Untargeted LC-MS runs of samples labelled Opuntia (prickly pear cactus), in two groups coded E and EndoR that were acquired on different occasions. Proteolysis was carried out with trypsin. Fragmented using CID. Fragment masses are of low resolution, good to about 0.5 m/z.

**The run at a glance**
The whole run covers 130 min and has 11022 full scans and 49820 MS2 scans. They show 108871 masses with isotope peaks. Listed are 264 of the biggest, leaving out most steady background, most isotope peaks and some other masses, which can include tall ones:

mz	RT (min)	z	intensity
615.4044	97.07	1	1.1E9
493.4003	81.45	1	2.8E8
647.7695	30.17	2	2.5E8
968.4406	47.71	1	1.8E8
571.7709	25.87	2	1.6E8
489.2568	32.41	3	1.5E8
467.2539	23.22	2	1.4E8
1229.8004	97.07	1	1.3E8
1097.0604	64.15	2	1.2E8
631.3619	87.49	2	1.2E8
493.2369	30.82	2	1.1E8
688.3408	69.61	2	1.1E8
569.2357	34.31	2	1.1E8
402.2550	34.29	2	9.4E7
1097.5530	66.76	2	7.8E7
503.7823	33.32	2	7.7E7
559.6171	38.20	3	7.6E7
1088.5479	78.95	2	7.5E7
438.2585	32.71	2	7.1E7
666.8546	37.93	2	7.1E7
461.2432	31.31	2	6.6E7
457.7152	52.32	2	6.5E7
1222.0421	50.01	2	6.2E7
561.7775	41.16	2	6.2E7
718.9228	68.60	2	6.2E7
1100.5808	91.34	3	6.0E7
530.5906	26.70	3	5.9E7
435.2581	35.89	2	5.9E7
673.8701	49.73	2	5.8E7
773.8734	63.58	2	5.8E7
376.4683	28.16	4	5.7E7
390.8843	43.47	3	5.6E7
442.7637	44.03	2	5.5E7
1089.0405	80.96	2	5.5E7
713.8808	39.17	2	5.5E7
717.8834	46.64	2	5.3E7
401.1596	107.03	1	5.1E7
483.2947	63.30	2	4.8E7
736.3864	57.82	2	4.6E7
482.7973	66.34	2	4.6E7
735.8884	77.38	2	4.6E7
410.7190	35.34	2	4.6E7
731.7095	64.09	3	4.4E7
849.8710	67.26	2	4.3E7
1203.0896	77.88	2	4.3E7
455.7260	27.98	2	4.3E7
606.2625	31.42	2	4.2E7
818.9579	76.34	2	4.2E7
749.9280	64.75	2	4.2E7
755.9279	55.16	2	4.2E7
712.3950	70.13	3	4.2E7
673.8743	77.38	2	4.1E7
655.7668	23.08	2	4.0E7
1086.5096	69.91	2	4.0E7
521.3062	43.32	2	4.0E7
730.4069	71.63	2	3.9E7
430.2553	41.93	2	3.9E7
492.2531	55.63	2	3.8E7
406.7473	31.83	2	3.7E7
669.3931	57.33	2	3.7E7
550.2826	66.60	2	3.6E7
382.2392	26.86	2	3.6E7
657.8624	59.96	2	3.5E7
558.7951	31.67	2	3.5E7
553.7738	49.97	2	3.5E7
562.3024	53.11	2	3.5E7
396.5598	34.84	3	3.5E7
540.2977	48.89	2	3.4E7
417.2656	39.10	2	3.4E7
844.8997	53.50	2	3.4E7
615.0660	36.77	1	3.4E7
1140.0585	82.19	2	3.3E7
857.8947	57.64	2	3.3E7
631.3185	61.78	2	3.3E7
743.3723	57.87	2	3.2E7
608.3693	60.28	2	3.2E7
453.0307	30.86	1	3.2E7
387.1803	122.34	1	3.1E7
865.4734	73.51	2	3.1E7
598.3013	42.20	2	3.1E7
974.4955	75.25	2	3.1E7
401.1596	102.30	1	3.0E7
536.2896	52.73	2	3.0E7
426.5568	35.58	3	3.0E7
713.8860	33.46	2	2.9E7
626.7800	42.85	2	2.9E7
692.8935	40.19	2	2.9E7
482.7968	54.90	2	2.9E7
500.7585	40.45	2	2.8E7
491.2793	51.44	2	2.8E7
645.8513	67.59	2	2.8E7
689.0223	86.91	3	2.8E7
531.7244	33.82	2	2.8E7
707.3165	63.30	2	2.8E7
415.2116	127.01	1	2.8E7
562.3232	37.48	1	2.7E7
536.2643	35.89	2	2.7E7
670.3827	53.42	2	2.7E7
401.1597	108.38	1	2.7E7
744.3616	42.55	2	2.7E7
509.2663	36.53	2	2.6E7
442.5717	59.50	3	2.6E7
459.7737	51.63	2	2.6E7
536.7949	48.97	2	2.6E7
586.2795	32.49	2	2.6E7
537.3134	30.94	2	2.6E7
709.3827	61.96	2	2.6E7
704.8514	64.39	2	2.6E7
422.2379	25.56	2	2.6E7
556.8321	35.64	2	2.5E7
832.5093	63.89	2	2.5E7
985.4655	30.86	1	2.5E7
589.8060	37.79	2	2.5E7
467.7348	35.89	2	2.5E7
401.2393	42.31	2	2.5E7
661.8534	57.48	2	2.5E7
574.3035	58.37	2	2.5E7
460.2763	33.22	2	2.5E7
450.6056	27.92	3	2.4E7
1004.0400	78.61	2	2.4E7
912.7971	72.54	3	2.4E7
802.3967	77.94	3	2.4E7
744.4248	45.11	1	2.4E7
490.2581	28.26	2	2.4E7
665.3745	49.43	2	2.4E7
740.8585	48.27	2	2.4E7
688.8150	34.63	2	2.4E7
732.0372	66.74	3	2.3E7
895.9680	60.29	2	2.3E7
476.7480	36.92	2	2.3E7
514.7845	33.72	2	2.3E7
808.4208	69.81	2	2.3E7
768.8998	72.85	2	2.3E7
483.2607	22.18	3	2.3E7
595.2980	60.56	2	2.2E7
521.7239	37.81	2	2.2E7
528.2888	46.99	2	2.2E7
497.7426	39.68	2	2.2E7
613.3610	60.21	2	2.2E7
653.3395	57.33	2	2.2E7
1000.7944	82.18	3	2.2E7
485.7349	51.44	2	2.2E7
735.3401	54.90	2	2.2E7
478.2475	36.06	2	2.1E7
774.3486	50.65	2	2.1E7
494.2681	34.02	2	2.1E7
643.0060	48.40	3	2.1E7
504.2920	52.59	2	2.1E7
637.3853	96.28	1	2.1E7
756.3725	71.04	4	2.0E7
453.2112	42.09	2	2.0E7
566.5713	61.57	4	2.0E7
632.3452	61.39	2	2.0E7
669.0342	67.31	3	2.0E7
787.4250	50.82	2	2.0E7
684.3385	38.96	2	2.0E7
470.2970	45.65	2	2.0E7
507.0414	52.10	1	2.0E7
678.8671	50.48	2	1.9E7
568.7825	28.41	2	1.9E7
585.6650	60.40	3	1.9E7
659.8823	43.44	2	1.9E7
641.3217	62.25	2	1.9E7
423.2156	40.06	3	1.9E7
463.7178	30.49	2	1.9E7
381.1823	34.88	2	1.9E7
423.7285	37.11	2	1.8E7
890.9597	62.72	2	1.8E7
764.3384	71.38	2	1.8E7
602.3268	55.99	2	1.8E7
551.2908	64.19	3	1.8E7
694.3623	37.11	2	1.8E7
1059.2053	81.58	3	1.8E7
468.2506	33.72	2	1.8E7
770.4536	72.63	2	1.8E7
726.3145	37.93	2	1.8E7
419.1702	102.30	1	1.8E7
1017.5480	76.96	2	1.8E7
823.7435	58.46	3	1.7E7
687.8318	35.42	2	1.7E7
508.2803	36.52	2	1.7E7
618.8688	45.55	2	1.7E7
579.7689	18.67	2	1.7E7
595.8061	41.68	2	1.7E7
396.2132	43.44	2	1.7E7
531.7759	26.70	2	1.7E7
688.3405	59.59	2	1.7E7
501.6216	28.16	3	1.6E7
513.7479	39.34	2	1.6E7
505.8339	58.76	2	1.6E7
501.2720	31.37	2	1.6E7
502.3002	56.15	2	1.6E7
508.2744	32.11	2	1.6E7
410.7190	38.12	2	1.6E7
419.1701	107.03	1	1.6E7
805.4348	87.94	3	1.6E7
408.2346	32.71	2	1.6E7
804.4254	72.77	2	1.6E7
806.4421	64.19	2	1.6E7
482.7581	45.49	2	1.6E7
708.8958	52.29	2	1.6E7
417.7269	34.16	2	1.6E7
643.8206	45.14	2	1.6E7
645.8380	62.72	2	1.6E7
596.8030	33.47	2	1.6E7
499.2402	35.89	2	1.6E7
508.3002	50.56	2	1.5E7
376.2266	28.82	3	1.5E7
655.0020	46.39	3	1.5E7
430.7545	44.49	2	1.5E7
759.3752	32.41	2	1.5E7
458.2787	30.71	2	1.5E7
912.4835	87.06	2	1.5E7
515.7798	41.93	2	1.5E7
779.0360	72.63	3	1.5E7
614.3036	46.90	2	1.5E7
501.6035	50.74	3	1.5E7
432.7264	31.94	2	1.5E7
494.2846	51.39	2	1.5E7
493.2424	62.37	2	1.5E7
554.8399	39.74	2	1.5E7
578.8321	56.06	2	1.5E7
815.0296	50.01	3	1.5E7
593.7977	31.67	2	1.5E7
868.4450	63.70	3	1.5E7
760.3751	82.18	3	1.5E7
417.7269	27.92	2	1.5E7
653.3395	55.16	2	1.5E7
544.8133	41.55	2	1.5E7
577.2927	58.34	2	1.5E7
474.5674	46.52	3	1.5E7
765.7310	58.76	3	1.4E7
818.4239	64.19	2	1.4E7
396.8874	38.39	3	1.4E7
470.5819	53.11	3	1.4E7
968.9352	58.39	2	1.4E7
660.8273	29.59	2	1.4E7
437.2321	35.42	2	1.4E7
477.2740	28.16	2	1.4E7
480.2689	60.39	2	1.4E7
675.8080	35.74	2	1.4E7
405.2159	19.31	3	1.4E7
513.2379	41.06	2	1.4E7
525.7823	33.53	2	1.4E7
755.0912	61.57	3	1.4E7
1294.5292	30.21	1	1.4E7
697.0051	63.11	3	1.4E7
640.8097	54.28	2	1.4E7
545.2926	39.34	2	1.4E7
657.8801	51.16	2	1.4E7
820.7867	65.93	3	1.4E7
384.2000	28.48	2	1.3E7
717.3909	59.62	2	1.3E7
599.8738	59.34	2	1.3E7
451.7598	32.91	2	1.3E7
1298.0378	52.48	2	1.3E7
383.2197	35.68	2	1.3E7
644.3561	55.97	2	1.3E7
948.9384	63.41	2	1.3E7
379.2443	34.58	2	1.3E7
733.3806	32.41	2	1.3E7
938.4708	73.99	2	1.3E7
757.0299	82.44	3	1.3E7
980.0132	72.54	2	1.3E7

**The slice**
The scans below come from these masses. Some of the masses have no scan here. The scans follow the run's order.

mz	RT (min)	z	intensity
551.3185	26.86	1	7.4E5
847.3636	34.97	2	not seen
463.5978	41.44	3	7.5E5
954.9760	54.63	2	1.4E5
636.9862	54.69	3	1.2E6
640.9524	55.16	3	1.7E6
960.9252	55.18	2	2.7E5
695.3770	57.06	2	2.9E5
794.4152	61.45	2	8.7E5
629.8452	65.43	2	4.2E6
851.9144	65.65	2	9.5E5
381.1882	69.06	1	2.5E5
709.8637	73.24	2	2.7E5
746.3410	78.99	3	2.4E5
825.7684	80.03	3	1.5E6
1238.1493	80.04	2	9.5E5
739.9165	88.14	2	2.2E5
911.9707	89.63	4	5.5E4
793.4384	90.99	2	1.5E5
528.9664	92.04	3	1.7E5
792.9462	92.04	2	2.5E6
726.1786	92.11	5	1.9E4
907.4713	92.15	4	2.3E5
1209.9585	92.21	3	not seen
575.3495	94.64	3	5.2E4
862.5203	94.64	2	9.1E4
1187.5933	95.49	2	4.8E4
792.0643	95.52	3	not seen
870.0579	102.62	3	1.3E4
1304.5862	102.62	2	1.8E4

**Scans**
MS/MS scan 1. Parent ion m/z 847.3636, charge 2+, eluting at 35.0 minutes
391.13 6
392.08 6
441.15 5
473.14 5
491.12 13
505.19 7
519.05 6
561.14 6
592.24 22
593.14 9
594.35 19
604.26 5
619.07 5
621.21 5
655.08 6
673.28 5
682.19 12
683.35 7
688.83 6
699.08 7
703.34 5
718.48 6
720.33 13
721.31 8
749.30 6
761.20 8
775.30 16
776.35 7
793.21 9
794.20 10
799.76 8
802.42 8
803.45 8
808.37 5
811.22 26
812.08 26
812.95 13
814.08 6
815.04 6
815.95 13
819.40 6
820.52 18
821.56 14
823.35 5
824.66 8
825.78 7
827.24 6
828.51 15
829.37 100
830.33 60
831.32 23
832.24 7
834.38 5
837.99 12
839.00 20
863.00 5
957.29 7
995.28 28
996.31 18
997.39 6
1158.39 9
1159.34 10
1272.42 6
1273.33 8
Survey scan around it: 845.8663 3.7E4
Hits:
#1 GSNYNYFQQSNTDR: 0.99
Peak assignments:
| m/z | ion |
|---|---|
| 829.37 | b7-NH3 |
| 830.33 | b7-NH3 13C |
| 995.28 | y8 |
| 592.24 | y5 |
| 996.31 | y8 13C |
| 775.30 | y12++ |
| 720.33 | y6 |
| 682.19 | b6-NH3 |
| 1158.39 | y9 |
| 593.14 | y5 13C |
| 505.19 | y4 |
| 699.08 | b6 |
| 957.29 | b8-NH3 |
| 1272.42 | y10 |
| 718.48 | y11++ |
| 519.05 | b5-NH3 |
| 391.13 | y3 |

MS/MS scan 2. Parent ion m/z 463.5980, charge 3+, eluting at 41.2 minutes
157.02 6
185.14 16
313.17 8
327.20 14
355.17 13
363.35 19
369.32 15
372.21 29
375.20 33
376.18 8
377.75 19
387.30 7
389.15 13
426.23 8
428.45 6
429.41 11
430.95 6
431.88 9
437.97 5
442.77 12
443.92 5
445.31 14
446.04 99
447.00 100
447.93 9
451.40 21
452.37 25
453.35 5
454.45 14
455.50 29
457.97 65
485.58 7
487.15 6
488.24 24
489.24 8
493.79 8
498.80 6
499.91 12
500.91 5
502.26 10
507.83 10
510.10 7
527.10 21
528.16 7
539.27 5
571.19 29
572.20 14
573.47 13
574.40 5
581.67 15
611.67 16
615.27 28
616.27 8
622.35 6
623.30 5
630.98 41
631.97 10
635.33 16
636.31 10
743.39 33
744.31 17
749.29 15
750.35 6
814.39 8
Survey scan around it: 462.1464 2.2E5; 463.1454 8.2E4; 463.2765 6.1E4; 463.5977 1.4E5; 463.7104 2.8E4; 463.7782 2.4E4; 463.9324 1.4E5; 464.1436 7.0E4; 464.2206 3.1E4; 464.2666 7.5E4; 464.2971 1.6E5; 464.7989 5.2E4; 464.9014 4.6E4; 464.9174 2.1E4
Hits:
#1 KNFHINFITVR: 0.99
Peak assignments:
| m/z | ion |
|---|---|
| 630.98 | y10++ |
| 375.20 | y3 |
| 488.24 | y4 |
| 451.40 | b7++ |
| 377.75 | b6++ |
| 635.33 | y5 |
| 749.29 | y6 |
| 507.83 | b8++ |
| 431.88 | y7++ |
| 376.18 | y3 13C |
| 489.24 | y4 13C |
| 510.10 | b4-NH3 |
| 750.35 | y6 13C |
| 157.02 | y1-H2O |
| 498.80 | b8-H2O++ |

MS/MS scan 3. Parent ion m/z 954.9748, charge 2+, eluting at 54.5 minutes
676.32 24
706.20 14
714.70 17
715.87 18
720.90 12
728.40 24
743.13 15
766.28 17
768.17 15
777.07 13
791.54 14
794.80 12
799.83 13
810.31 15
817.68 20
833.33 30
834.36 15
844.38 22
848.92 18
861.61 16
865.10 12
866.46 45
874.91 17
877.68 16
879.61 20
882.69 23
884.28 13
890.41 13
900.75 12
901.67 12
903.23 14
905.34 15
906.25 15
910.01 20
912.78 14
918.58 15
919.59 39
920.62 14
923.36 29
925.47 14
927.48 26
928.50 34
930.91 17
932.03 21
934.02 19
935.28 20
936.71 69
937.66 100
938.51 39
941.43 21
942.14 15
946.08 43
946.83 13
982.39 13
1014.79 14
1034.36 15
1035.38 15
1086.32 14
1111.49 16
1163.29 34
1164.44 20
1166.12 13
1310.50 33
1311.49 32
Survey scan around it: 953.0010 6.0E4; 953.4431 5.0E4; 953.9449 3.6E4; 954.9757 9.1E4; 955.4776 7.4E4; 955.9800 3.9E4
Hits:
#1 ENINKFEENDFQILR: 0.99
Peak assignments:
| m/z | ion |
|---|---|
| 946.08 | prec-H2O++ |
| 1163.29 | y9 |
| 1310.50 | y10 |
| 1311.49 | y10 13C |
| 833.33 | y13++ |
| 728.40 | b6-H2O |
| 676.32 | y5 |
| 1164.44 | y9 13C |
| 905.34 | y7 |
| 1034.36 | y8 |

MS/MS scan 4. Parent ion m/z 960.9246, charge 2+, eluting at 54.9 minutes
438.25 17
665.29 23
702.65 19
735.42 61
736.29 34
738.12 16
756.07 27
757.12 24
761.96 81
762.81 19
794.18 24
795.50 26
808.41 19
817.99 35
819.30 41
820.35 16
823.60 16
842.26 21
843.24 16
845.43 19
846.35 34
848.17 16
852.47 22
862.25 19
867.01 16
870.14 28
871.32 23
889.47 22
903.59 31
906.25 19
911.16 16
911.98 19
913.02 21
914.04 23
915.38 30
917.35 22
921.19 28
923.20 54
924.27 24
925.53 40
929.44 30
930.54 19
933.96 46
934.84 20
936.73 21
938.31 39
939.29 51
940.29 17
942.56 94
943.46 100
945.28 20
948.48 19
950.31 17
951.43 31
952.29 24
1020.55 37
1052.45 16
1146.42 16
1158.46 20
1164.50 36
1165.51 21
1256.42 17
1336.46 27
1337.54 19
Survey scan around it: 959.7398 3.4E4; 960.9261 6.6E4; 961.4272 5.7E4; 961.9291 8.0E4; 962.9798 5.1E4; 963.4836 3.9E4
Hits:
#1 GPEDWGDLKEEWATC[Carbamidomethyl]K: 0.99
Peak assignments:
| m/z | ion |
|---|---|
| 761.96 | y12++ |
| 923.20 | y7 |
| 819.30 | y13++ |
| 1164.50 | y9 |
| 951.43 | prec-H2O++ |
| 870.14 | b8 |
| 1336.46 | y11 |
| 924.27 | y7 13C |
| 794.18 | y6 |
| 665.29 | y5 |
| 1165.51 | y9 13C |
| 906.25 | y7-NH3 |
| 1337.54 | y11 13C |
| 1256.42 | b11 |
| 1146.42 | y9-H2O |

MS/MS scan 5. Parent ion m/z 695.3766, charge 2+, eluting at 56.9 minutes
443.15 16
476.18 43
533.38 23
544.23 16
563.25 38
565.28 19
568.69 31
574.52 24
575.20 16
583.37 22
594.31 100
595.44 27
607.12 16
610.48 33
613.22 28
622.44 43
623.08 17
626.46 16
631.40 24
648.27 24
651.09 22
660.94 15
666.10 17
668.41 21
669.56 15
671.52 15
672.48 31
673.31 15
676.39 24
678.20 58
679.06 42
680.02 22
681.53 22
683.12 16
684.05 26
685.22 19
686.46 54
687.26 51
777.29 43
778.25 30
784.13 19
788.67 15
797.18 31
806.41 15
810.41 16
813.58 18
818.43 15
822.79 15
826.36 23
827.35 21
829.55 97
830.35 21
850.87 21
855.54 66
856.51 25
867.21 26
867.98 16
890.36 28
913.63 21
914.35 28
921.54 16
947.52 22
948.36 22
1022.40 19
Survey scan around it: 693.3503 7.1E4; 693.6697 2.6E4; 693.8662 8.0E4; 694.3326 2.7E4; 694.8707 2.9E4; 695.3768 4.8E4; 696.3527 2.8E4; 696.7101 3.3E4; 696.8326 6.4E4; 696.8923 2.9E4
Hits:
#1 AEELGLTLSSIEK: 0.99
Peak assignments:
| m/z | ion |
|---|---|
| 686.46 | prec-H2O++ |
| 476.18 | y4 |
| 777.29 | y7 |
| 563.25 | y5 |
| 613.22 | b6 |
| 914.35 | b9 |
| 890.36 | y8 |
| 676.39 | y6 |
| 947.52 | y9 |
| 443.15 | b4 |

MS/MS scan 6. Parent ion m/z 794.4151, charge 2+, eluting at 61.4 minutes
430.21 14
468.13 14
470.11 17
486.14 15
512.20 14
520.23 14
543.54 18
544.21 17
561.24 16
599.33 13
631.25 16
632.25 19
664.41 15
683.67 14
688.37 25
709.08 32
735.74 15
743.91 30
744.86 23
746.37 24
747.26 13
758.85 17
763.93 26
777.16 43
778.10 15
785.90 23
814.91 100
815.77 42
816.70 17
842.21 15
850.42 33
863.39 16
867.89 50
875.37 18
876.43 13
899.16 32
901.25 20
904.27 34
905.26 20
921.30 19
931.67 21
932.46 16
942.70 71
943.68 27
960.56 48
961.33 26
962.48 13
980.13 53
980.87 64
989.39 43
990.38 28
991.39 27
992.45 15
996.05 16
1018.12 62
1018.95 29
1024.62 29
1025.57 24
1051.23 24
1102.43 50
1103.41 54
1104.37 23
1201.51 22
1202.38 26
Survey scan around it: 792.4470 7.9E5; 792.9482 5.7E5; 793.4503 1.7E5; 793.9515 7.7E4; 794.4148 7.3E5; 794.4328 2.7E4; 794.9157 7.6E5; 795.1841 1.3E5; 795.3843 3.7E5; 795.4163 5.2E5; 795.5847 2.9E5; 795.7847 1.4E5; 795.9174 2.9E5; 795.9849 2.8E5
Hits:
#1 TPGMVLNENAMGLIK: 0.99
Peak assignments:
| m/z | ion |
|---|---|
| 1102.43 | y10 |
| 989.39 | y9 |
| 743.91 | y14++ |
| 990.38 | y9 13C |
| 746.37 | y7 |
| 1201.51 | y11 |
| 632.25 | y6 |
| 875.37 | y8 |
| 561.24 | y5 |
| 486.14 | b5 |
| 842.21 | b8 |
| 468.13 | b5-H2O |
| 430.21 | y4 |
| 747.26 | y7 13C |
| 599.33 | b6 |

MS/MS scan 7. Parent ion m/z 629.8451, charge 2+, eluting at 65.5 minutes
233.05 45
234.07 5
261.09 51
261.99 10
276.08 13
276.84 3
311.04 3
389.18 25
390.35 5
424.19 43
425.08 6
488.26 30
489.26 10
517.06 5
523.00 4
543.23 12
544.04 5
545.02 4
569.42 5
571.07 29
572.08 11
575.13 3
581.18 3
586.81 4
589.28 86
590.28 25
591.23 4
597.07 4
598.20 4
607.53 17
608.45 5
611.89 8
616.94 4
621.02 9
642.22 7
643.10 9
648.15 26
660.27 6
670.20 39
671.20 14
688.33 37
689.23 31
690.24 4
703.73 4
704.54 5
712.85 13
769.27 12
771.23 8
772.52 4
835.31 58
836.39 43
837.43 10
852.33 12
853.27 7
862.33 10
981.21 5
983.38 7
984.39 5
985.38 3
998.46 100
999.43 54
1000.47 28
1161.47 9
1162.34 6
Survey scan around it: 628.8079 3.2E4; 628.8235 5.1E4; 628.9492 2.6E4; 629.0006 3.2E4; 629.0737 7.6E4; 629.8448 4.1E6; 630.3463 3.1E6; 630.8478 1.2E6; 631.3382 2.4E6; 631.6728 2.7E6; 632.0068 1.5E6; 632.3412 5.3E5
Hits:
#1 PYYFVTVLTR: 0.99
Peak assignments:
| m/z | ion |
|---|---|
| 998.46 | y8 |
| 589.28 | y5 |
| 835.31 | y7 |
| 999.43 | y8 13C |
| 261.09 | b2 |
| 233.05 | a2 |
| 424.19 | b3 |
| 670.20 | b5 |
| 688.33 | y6 |
| 488.26 | y4 |
| 571.07 | b4 |
| 389.18 | y3 |
| 590.28 | y5 13C |
| 671.20 | b5 13C |
| 276.08 | y2 |
| 852.33 | b7-H2O |
| 543.23 | a4 |
| 572.08 | b4 13C |
| 489.26 | y4 13C |
| 1161.47 | y9 |
| 621.02 | prec-H2O++ |
| 771.23 | b6 |
| 983.38 | b8 |
| 642.22 | a5 |
| 853.27 | b7-H2O 13C |
| 425.08 | b3 13C |
| 1162.34 | y9 13C |
| 984.39 | b8 13C |
| 390.35 | y3 13C |
| 581.18 | y9++ |

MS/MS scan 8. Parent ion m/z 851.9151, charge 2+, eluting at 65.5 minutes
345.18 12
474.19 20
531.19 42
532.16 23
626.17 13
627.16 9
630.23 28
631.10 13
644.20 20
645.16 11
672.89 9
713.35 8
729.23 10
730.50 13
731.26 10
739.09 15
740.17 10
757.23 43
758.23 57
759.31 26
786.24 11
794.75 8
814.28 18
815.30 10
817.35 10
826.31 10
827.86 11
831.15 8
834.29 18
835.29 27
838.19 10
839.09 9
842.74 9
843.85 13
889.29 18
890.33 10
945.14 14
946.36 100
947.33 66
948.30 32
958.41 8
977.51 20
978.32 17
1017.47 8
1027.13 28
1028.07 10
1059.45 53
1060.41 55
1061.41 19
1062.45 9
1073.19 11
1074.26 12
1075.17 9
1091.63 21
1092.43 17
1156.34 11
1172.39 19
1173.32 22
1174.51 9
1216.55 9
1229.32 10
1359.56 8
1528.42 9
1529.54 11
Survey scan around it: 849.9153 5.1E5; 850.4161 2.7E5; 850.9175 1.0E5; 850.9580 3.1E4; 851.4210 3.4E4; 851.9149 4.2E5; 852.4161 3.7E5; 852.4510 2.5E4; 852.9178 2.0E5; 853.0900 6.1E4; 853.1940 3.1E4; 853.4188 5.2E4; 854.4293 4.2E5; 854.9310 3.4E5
Hits:
#1 GWDEGVLGMQVGEVAR: 0.99
Peak assignments:
| m/z | ion |
|---|---|
| 946.36 | y9 |
| 947.33 | y9 13C |
| 758.23 | y7 |
| 1059.45 | y10 |
| 757.23 | b7 |
| 531.19 | y5 |
| 630.23 | y6 |
| 759.31 | y7 13C |
| 644.20 | b6 |
| 474.19 | y4 |
| 1172.39 | b11 |
| 889.29 | y8 |
| 814.28 | b8 |
| 730.50 | y14++ |
| 631.10 | y6 13C |
| 626.17 | b6-H2O |
| 345.18 | y3 |
| 645.16 | b6 13C |
| 786.24 | a8 |
| 890.33 | y8 13C |
| 729.23 | a7 |
| 815.30 | b8 13C |
| 1229.32 | b12 |
| 672.89 | y13++ |
| 842.74 | prec-H2O++ |

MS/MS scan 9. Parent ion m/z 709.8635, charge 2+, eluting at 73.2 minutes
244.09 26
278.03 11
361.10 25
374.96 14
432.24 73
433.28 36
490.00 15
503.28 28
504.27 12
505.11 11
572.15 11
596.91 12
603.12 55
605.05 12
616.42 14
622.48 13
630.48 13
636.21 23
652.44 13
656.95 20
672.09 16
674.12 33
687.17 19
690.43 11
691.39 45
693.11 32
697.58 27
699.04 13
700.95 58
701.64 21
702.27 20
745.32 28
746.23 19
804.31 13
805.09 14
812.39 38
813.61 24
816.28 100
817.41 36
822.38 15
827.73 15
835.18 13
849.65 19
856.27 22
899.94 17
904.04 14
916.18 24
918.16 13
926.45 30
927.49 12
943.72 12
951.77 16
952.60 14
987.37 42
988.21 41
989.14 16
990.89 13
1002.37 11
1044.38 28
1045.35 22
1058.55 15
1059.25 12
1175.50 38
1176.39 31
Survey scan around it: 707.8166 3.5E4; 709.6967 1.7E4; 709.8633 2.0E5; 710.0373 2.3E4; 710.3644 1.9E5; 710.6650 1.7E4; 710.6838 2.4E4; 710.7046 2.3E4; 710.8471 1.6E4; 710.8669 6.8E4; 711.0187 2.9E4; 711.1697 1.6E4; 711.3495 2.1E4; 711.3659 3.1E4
Hits:
#1 DQMDIAELAATLK: 0.99
Peak assignments:
| m/z | ion |
|---|---|
| 816.28 | y8 |
| 432.24 | y4 |
| 700.95 | prec-H2O++ |
| 603.12 | b5 |
| 987.37 | b9 |
| 1175.50 | y11 |
| 817.41 | y8 13C |
| 674.12 | b6 |
| 1176.39 | y11 13C |
| 745.32 | y7 |
| 1044.38 | y10 |
| 503.28 | y5 |
| 244.09 | b2 |
| 361.10 | y3 |
| 916.18 | b8 |
| 1045.35 | y10 13C |
| 1058.55 | b10 |
| 490.00 | b4 |
| 374.96 | b3 |
| 616.42 | y6 |
| 652.44 | y12++ |
| 504.27 | y5 13C |

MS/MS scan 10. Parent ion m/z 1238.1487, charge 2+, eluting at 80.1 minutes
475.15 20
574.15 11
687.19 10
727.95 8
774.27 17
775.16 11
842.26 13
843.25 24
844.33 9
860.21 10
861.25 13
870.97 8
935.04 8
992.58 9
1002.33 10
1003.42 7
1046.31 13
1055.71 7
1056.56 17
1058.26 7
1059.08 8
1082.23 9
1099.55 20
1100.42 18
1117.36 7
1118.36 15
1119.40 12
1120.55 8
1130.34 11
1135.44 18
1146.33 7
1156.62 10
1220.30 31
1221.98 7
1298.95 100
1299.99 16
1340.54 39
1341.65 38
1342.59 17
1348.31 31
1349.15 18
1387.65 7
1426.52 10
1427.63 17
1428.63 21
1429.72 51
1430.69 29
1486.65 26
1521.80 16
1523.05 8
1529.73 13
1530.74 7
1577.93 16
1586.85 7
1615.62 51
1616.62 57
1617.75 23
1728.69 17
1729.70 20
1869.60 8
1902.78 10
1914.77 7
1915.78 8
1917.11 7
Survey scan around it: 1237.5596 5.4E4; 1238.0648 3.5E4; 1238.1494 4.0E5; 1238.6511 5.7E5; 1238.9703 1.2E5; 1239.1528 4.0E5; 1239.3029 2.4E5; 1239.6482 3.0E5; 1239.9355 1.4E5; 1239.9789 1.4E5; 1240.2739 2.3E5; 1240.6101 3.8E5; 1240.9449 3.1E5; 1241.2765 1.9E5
Hits:
#1 YNSPVWISTSPIQDISLVQATR: 0.99
Peak assignments:
| m/z | ion |
|---|---|
| 1616.62 | y15 13C |
| 1615.62 | y15 |
| 1340.54 | y12 |
| 1341.65 | y12 13C |
| 843.25 | b7-NH3 |
| 1099.55 | y20++ |
| 475.15 | y4 |
| 1729.70 | y16 13C |
| 1135.44 | b10 |
| 774.27 | y7 |
| 1728.69 | y16 |
| 1427.63 | y13 |
| 1118.36 | b10-NH3 |
| 842.26 | b7-H2O |
| 1119.40 | b10-NH3 13C |
| 1130.34 | y10 |
| 775.16 | y7 13C |
| 574.15 | y5 |
| 1002.33 | y9 |
| 1156.62 | y21++ |
| 687.19 | y6 |
| 860.21 | b7 |
| 844.33 | b7-NH3 13C |
| 1915.78 | y17 13C |
| 1117.36 | b10-H2O |
| 1914.77 | y17 |
| 1003.42 | y9 13C |

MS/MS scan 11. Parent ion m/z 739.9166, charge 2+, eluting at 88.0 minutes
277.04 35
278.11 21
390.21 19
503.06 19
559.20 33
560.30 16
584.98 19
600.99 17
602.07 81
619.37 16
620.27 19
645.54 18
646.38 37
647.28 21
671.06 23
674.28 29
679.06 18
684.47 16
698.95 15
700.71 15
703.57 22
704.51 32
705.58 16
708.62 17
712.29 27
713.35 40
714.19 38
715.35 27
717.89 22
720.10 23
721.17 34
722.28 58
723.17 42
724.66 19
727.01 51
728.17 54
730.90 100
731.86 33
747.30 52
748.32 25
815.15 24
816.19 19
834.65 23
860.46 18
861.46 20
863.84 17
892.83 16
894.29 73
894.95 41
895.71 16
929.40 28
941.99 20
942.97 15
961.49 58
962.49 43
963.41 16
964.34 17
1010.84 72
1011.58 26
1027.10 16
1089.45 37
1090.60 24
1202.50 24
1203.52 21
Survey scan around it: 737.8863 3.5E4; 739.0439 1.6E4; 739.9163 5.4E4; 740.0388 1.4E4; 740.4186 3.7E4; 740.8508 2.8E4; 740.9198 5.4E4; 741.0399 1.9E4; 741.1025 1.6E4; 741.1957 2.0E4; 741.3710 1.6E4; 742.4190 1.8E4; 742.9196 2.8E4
Hits:
#1 FEIQTLTSWLLK: 0.99
Peak assignments:
| m/z | ion |
|---|---|
| 730.90 | prec-H2O++ |
| 602.07 | y10++ or b5-NH3 |
| 961.49 | y8 |
| 747.30 | y6 |
| 962.49 | y8 13C |
| 1089.45 | y9 |
| 646.38 | y5 |
| 277.04 | b2 |
| 559.20 | y4 |
| 748.32 | y6 13C |
| 1090.60 | y9 13C |
| 1202.50 | y10 or b10-NH3 |
| 647.28 | y5 13C |
| 390.21 | b3 |
| 860.46 | y7 |
| 619.37 | b5 |
| 560.30 | y4 13C |

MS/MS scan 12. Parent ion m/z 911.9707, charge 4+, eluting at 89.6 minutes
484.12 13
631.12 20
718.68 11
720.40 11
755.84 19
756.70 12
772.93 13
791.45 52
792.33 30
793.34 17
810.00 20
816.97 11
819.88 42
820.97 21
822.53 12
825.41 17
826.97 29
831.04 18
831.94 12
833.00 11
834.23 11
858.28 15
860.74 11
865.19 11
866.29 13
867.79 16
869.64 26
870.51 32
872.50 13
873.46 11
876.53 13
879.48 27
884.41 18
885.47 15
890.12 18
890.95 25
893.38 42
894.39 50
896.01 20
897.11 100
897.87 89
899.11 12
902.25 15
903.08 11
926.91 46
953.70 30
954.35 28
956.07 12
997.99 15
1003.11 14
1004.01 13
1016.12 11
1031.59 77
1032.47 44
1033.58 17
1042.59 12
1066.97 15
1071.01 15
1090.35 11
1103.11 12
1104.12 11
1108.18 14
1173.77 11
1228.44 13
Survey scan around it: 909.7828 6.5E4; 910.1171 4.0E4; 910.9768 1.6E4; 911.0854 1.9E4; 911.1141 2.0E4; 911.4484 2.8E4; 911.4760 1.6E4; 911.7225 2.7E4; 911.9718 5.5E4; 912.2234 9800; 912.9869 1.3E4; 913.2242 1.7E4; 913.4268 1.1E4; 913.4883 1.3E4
Hits:
#1 AIM[Oxidation]LADMAHISGLVAAGVIPSPFDYADIVTTTTHK with an M+2 precursor: 0.55
#2 AIMLADM[Oxidation]AHISGLVAAGVIPSPFDYADIVTTTTHK with an M+2 precursor: 0.35
Peak assignments, taking the likeliest candidate:
| m/z | ion |
|---|---|
| 897.11 | y16++ |
| 1031.59 | y19++ |
| 791.45 | b16++ |
| 819.88 | b17++ |
| 953.70 | y17++ |
| 869.64 | b18++ |
| 1003.11 | y18++ |
| 720.40 | b14++ |

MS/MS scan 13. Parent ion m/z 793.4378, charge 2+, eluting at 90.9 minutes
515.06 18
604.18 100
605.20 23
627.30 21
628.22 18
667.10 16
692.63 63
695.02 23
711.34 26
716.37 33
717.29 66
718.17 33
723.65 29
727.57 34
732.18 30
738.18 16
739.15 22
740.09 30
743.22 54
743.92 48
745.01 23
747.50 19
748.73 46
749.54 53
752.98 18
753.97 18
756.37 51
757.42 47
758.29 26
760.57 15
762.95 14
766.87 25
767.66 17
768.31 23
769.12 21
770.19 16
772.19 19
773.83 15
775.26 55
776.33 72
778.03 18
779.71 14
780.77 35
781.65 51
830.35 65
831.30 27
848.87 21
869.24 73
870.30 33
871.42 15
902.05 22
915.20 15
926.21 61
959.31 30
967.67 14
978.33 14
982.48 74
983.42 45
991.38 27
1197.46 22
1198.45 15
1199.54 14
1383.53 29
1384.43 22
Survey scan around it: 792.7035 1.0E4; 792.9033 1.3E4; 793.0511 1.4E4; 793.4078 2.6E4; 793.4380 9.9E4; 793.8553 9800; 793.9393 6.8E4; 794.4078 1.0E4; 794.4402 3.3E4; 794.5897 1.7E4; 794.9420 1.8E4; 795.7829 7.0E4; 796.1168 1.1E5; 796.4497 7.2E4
Hits:
#1 ITGEILEIISGAN[Deamidated]ALA: 0.80
Peak assignments:
| m/z | ion |
|---|---|
| 604.18 | y7 |
| 982.48 | b9 |
| 717.29 | y8 |
| 830.35 | y9 |
| 756.37 | b7 |
| 983.42 | b9 13C |
| 718.17 | y8 13C |
| 959.31 | y10 |
| 1383.53 | b14 |
| 831.30 | y9 13C |
| 605.20 | y7 13C |
| 1197.46 | b12 |
| 1384.43 | b14 13C |
| 627.30 | b6 |
| 1198.45 | b12 13C |

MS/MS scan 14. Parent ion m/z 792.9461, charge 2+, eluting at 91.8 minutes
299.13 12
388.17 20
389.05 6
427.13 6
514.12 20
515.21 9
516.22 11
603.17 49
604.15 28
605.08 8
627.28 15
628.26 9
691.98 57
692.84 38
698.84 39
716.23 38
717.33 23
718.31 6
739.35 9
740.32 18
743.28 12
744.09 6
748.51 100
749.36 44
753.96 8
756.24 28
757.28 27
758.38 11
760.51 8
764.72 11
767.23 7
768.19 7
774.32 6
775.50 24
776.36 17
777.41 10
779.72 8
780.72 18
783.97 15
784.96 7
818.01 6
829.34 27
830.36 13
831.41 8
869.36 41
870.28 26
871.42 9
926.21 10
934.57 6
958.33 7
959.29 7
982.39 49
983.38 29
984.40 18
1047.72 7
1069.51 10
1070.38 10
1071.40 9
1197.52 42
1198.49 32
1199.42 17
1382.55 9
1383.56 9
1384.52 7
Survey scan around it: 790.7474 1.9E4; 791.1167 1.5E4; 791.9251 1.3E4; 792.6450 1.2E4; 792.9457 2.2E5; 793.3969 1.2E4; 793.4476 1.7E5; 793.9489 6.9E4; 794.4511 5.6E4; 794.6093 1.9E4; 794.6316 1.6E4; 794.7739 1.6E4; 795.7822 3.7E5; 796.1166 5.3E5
Hits:
#1 ITGEILEIISGANALA: 0.99
Peak assignments:
| m/z | ion |
|---|---|
| 603.17 | y7 |
| 982.39 | b9 |
| 1197.52 | b12 |
| 869.36 | b8 |
| 716.23 | y8 |
| 1198.49 | b12 13C |
| 983.38 | b9 13C |
| 756.24 | b7 |
| 829.34 | y9 |
| 870.28 | b8 13C |
| 717.33 | y8 13C |
| 388.17 | y4 |
| 514.12 | b5 |
| 627.28 | b6 |
| 783.97 | prec-H2O++ |
| 830.36 | y9 13C |
| 516.22 | y6 |
| 1069.51 | b10 |
| 1383.56 | b14 13C |
| 1382.55 | b14 |
| 515.21 | b5 13C |
| 958.33 | y10 |
| 389.05 | y4 13C |

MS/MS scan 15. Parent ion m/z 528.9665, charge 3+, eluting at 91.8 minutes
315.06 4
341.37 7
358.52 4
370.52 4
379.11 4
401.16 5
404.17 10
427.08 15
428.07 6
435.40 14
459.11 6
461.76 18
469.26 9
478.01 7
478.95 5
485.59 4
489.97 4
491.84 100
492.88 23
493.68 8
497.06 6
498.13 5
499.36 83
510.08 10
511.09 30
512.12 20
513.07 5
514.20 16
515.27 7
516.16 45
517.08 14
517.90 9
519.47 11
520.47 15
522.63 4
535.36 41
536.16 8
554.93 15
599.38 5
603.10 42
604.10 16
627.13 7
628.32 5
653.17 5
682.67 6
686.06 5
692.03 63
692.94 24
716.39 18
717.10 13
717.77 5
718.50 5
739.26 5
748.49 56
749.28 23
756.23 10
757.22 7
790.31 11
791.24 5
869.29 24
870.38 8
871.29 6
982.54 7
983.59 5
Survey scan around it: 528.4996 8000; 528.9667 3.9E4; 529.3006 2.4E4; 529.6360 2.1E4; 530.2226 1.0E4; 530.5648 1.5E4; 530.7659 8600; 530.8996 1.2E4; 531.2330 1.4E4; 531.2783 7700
The same neutral mass as scan 14, in a different charge state and at about the same time. Recurring here: scan 14's b5, b6, b7, b8, b9, y6, y7 and y8.
Hits:
#1 ITGEILEIISGANALA: 0.99
Peak assignments:
| m/z | ion |
|---|---|
| 491.84 | b9++ |
| 692.03 | b14++ |
| 748.49 | b15++ |
| 516.16 | y6 |
| 603.10 | y7 |
| 535.36 | b10++ |
| 869.29 | b8 |
| 716.39 | y8 |
| 604.10 | y7 13C |
| 514.20 | b5 |
| 554.93 | b11-H2O++ |
| 435.40 | b8++ |
| 517.08 | y6 13C |
| 756.23 | b7 |
| 870.38 | b8 13C |
| 982.54 | b9 |
| 627.13 | b6 |
| 515.27 | b5 13C |
| 459.11 | y5 |
| 983.59 | b9 13C |
| 401.16 | b4 |

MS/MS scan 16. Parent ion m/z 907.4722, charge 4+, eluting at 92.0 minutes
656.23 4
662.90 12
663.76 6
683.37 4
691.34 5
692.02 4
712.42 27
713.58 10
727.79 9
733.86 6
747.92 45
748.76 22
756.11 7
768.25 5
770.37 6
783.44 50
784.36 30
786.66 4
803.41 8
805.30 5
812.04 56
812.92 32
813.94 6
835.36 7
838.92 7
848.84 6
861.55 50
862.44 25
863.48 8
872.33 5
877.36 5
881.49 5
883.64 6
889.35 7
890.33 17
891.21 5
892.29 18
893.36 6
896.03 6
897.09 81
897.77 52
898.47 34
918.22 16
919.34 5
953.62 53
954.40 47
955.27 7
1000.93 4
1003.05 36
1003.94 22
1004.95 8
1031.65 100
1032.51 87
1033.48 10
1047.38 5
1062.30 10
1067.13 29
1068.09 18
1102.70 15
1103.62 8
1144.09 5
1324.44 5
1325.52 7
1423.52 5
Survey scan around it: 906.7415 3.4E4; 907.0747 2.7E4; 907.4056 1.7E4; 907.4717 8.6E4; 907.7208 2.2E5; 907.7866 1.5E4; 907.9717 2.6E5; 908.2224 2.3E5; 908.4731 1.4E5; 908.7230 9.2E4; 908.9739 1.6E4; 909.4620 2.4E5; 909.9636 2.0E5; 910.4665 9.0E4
Hits:
#1 AIMLADMAHISGLVAAGVIPSPFDYADIVTTTTHK: 0.90
Peak assignments:
| m/z | ion |
|---|---|
| 1031.65 | y19++ |
| 897.09 | y16++ |
| 812.04 | b17++ |
| 953.62 | y17++ |
| 861.55 | b18++ |
| 783.44 | b16++ |
| 747.92 | b15++ |
| 1003.05 | y18++ |
| 1067.13 | y20++ or y31+++ |
| 712.42 | b14++ |
| 918.22 | b19++ |
| 1102.70 | y21++ |
| 662.90 | b13++ |
| 770.37 | y7-NH3 |

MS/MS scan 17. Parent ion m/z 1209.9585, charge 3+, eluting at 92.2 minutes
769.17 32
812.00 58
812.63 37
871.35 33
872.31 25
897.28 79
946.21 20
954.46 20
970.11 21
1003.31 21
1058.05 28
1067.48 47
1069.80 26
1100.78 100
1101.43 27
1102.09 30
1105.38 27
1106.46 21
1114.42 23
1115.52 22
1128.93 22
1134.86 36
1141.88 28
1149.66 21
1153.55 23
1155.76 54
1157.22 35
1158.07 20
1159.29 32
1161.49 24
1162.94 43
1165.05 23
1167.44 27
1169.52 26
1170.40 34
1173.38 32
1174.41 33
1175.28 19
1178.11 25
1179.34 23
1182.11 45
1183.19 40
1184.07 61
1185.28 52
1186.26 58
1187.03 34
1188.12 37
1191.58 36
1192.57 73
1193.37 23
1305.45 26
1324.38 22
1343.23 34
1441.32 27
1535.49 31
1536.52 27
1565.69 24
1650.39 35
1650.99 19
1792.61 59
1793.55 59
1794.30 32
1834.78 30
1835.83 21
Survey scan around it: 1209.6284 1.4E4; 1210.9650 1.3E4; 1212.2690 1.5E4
Hits:
#1 AIMLADMAHISGLVAAGVIPSPFDYADIVTTTTHK with an M+1 precursor: 0.60
Peak assignments:
| m/z | ion |
|---|---|
| 1792.61 | y16 |
| 1793.55 | y16 13C |
| 812.00 | b17++ |
| 1186.26 | y34+++ |
| 1067.48 | b10 or y20++ |
| 1441.32 | y28++ |
| 1565.69 | b16 |
| 1003.31 | y18++ |
| 954.46 | b9 |

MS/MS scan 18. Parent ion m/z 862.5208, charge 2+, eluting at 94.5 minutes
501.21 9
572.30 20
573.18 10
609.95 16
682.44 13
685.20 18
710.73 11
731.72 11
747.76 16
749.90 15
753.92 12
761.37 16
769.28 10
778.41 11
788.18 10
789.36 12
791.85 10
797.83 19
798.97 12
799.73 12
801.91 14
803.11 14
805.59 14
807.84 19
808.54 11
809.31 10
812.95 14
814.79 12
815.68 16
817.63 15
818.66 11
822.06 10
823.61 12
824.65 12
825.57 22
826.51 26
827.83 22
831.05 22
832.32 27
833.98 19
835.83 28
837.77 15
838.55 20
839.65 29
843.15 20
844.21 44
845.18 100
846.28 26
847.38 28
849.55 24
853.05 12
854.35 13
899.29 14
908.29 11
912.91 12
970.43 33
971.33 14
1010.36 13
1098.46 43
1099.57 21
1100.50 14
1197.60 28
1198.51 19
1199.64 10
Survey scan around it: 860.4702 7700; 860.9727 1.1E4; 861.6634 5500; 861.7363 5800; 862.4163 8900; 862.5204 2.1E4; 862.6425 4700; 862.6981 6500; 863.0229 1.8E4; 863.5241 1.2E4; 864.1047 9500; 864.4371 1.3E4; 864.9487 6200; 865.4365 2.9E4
Hits:
#1 LNEGLVQATLLALAGLK: 0.95
Peak assignments:
| m/z | ion |
|---|---|
| 1098.46 | y11 |
| 970.43 | y10 |
| 1197.60 | y12 |
| 1099.57 | y11 13C |
| 572.30 | y6 |
| 1198.51 | y12 13C |
| 685.20 | y7 |
| 899.29 | y9 |
| 971.33 | y10 13C |
| 908.29 | b9-H2O |
| 573.18 | y6 13C |
| 501.21 | y5 |

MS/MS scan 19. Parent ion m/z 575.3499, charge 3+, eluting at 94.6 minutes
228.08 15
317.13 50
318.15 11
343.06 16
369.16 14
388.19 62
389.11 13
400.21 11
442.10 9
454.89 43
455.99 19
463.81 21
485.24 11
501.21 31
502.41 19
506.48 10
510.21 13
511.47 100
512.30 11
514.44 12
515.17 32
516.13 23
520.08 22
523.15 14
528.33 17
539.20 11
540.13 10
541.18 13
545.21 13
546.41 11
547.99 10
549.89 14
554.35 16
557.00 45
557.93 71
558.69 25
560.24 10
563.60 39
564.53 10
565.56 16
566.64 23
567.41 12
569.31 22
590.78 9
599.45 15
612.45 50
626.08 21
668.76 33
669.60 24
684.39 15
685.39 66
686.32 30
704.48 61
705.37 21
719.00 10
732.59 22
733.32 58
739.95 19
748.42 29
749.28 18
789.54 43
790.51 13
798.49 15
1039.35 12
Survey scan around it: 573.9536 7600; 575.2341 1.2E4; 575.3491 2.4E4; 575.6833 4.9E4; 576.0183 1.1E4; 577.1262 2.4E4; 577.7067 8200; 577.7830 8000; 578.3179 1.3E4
Hits:
#1 LNEGLVQATLLALAGLK: 0.95
Peak assignments:
| m/z | ion |
|---|---|
| 511.47 | b10-H2O++ |
| 685.39 | y7 |
| 388.19 | y4 |
| 704.48 | b14++ |
| 733.32 | b15++ |
| 612.45 | b12++ |
| 317.13 | y3 |
| 454.89 | b9-H2O++ |
| 789.54 | b16++ |
| 668.76 | b13++ |
| 501.21 | y5 |
| 686.32 | y7 13C |
| 463.81 | b9++ |
| 554.35 | y6-H2O |
| 228.08 | b2 |
| 798.49 | y8 |
| 684.39 | y14++ |
| 599.45 | y12++ |
| 549.89 | y11++ |
| 389.11 | y4 13C |
| 510.21 | b5-NH3 |
| 1039.35 | b10 |

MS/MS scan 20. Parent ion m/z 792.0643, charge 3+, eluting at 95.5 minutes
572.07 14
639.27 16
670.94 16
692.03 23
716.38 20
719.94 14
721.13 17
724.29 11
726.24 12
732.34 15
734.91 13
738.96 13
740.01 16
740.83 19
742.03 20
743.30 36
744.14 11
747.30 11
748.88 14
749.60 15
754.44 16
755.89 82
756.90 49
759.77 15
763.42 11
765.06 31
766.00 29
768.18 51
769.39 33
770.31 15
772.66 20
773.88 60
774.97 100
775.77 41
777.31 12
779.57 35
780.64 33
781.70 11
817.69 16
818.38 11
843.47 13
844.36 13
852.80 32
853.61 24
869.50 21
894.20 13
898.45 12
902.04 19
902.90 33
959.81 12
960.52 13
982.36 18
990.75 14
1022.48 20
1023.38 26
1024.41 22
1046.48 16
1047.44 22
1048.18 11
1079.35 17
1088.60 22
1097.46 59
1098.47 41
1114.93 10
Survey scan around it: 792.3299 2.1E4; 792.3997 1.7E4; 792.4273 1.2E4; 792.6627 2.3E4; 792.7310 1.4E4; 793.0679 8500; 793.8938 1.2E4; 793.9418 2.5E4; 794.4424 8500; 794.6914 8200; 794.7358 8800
Hits:
#1 FPVLYWLSGLTC[Carbamidomethyl]TDENFIAK: 0.60
Peak assignments:
| m/z | ion |
|---|---|
| 1097.46 | y9 |
| 1098.47 | y9 13C |
| 1022.48 | b17++ |
| 818.38 | y7-H2O or b14-H2O++ |

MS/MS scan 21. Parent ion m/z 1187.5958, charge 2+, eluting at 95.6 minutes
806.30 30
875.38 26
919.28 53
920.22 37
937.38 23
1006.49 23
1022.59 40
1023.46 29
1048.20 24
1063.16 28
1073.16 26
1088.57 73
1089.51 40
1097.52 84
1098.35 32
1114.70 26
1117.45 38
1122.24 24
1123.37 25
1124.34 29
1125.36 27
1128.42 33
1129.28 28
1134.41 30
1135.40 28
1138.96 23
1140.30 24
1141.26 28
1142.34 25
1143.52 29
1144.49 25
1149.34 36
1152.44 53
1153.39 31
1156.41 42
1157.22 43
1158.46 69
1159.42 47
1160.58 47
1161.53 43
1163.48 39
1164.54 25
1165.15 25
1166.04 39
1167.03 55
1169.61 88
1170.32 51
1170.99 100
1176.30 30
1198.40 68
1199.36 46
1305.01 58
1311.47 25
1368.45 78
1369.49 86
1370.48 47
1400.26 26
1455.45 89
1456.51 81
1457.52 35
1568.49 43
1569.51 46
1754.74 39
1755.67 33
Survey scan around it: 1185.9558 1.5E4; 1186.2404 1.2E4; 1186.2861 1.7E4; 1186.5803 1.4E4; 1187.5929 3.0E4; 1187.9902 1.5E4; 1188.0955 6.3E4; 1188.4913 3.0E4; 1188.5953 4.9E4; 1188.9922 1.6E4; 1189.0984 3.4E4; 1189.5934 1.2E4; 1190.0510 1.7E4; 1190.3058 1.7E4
Hits:
#1 FPVLYWLSGLTC[Carbamidomethyl]TDENFIAK: 0.90
Peak assignments:
| m/z | ion |
|---|---|
| 1455.45 | y13 |
| 1456.51 | y13 13C |
| 1368.45 | y12 |
| 1158.46 | b10-H2O |
| 1198.40 | y10 |
| 919.28 | b7 |
| 1159.42 | b10-H2O 13C |
| 1199.36 | y10 13C |
| 1569.51 | y14 13C |
| 1568.49 | y14 |
| 1754.74 | y15 |
| 920.22 | b7 13C |
| 1755.67 | y15 13C |
| 806.30 | b6 |
| 1311.47 | y11 |
| 1006.49 | b8 |
| 937.38 | y8 |

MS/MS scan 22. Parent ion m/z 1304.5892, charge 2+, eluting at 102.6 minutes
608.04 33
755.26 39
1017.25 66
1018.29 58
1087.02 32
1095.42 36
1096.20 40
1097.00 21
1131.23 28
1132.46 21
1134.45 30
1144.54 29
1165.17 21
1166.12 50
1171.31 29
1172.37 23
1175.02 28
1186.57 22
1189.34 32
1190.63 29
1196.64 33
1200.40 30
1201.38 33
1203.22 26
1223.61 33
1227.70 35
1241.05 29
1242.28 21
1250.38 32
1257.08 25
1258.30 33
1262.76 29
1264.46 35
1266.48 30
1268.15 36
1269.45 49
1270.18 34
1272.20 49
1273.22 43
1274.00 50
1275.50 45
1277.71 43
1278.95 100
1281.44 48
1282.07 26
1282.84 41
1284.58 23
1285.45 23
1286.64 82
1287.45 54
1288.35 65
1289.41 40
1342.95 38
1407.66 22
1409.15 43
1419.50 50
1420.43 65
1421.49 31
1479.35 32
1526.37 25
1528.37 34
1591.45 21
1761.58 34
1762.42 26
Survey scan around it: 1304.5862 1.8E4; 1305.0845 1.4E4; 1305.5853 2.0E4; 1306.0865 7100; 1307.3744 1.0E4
Hits:
#1 EIVNEDFGDGIMSAIDFFC[Carbamidomethyl]SVDK: 0.90
Peak assignments:
| m/z | ion |
|---|---|
| 1017.25 | y8 |
| 1288.35 | y11 |
| 1419.50 | y12 |
| 1289.41 | y11 13C |
| 755.26 | y6 |
| 1761.58 | y16 |
| 608.04 | y5 |
| 1201.38 | y10 |
| 1189.34 | b11 |
| 1134.45 | y20++ |
| 1171.31 | b11-H2O |
| 1762.42 | y16 13C |
| 1407.66 | b13 |
| 1591.45 | b15 |

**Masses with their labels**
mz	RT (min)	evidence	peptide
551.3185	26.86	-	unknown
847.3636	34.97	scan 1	GSNYNYFQQSNTDR
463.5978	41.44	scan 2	KNFHINFITVR
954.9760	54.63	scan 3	ENINKFEENDFQILR
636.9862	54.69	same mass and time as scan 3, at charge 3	ENINKFEENDFQILR
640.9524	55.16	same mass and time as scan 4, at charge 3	GPEDWGDLKEEWATC[Carbamidomethyl]K
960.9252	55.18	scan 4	GPEDWGDLKEEWATC[Carbamidomethyl]K
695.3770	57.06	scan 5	AEELGLTLSSIEK
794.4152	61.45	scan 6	TPGMVLNENAMGLIK
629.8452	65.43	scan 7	PYYFVTVLTR
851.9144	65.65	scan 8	GWDEGVLGMQVGEVAR
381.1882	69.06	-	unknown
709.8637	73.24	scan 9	DQMDIAELAATLK
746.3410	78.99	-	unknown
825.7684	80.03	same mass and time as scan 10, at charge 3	YNSPVWISTSPIQDISLVQATR
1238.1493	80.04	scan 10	YNSPVWISTSPIQDISLVQATR
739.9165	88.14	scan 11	FEIQTLTSWLLK
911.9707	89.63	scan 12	AIM[Oxidation]LADMAHISGLVAAGVIPSPFDYADIVTTTTHK with an M+2 precursor (site uncertain)
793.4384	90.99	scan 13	ITGEILEIISGAN[Deamidated]ALA (uncertain)
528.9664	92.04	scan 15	ITGEILEIISGANALA
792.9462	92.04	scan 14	ITGEILEIISGANALA
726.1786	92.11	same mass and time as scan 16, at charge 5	AIMLADMAHISGLVAAGVIPSPFDYADIVTTTTHK
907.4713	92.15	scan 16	AIMLADMAHISGLVAAGVIPSPFDYADIVTTTTHK
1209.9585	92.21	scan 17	AIMLADMAHISGLVAAGVIPSPFDYADIVTTTTHK with an M+1 precursor (uncertain)
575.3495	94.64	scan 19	LNEGLVQATLLALAGLK
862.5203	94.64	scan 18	LNEGLVQATLLALAGLK
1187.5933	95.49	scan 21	FPVLYWLSGLTC[Carbamidomethyl]TDENFIAK
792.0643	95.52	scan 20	FPVLYWLSGLTC[Carbamidomethyl]TDENFIAK (uncertain)
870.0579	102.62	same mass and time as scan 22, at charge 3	EIVNEDFGDGIMSAIDFFC[Carbamidomethyl]SVDK
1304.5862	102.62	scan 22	EIVNEDFGDGIMSAIDFFC[Carbamidomethyl]SVDK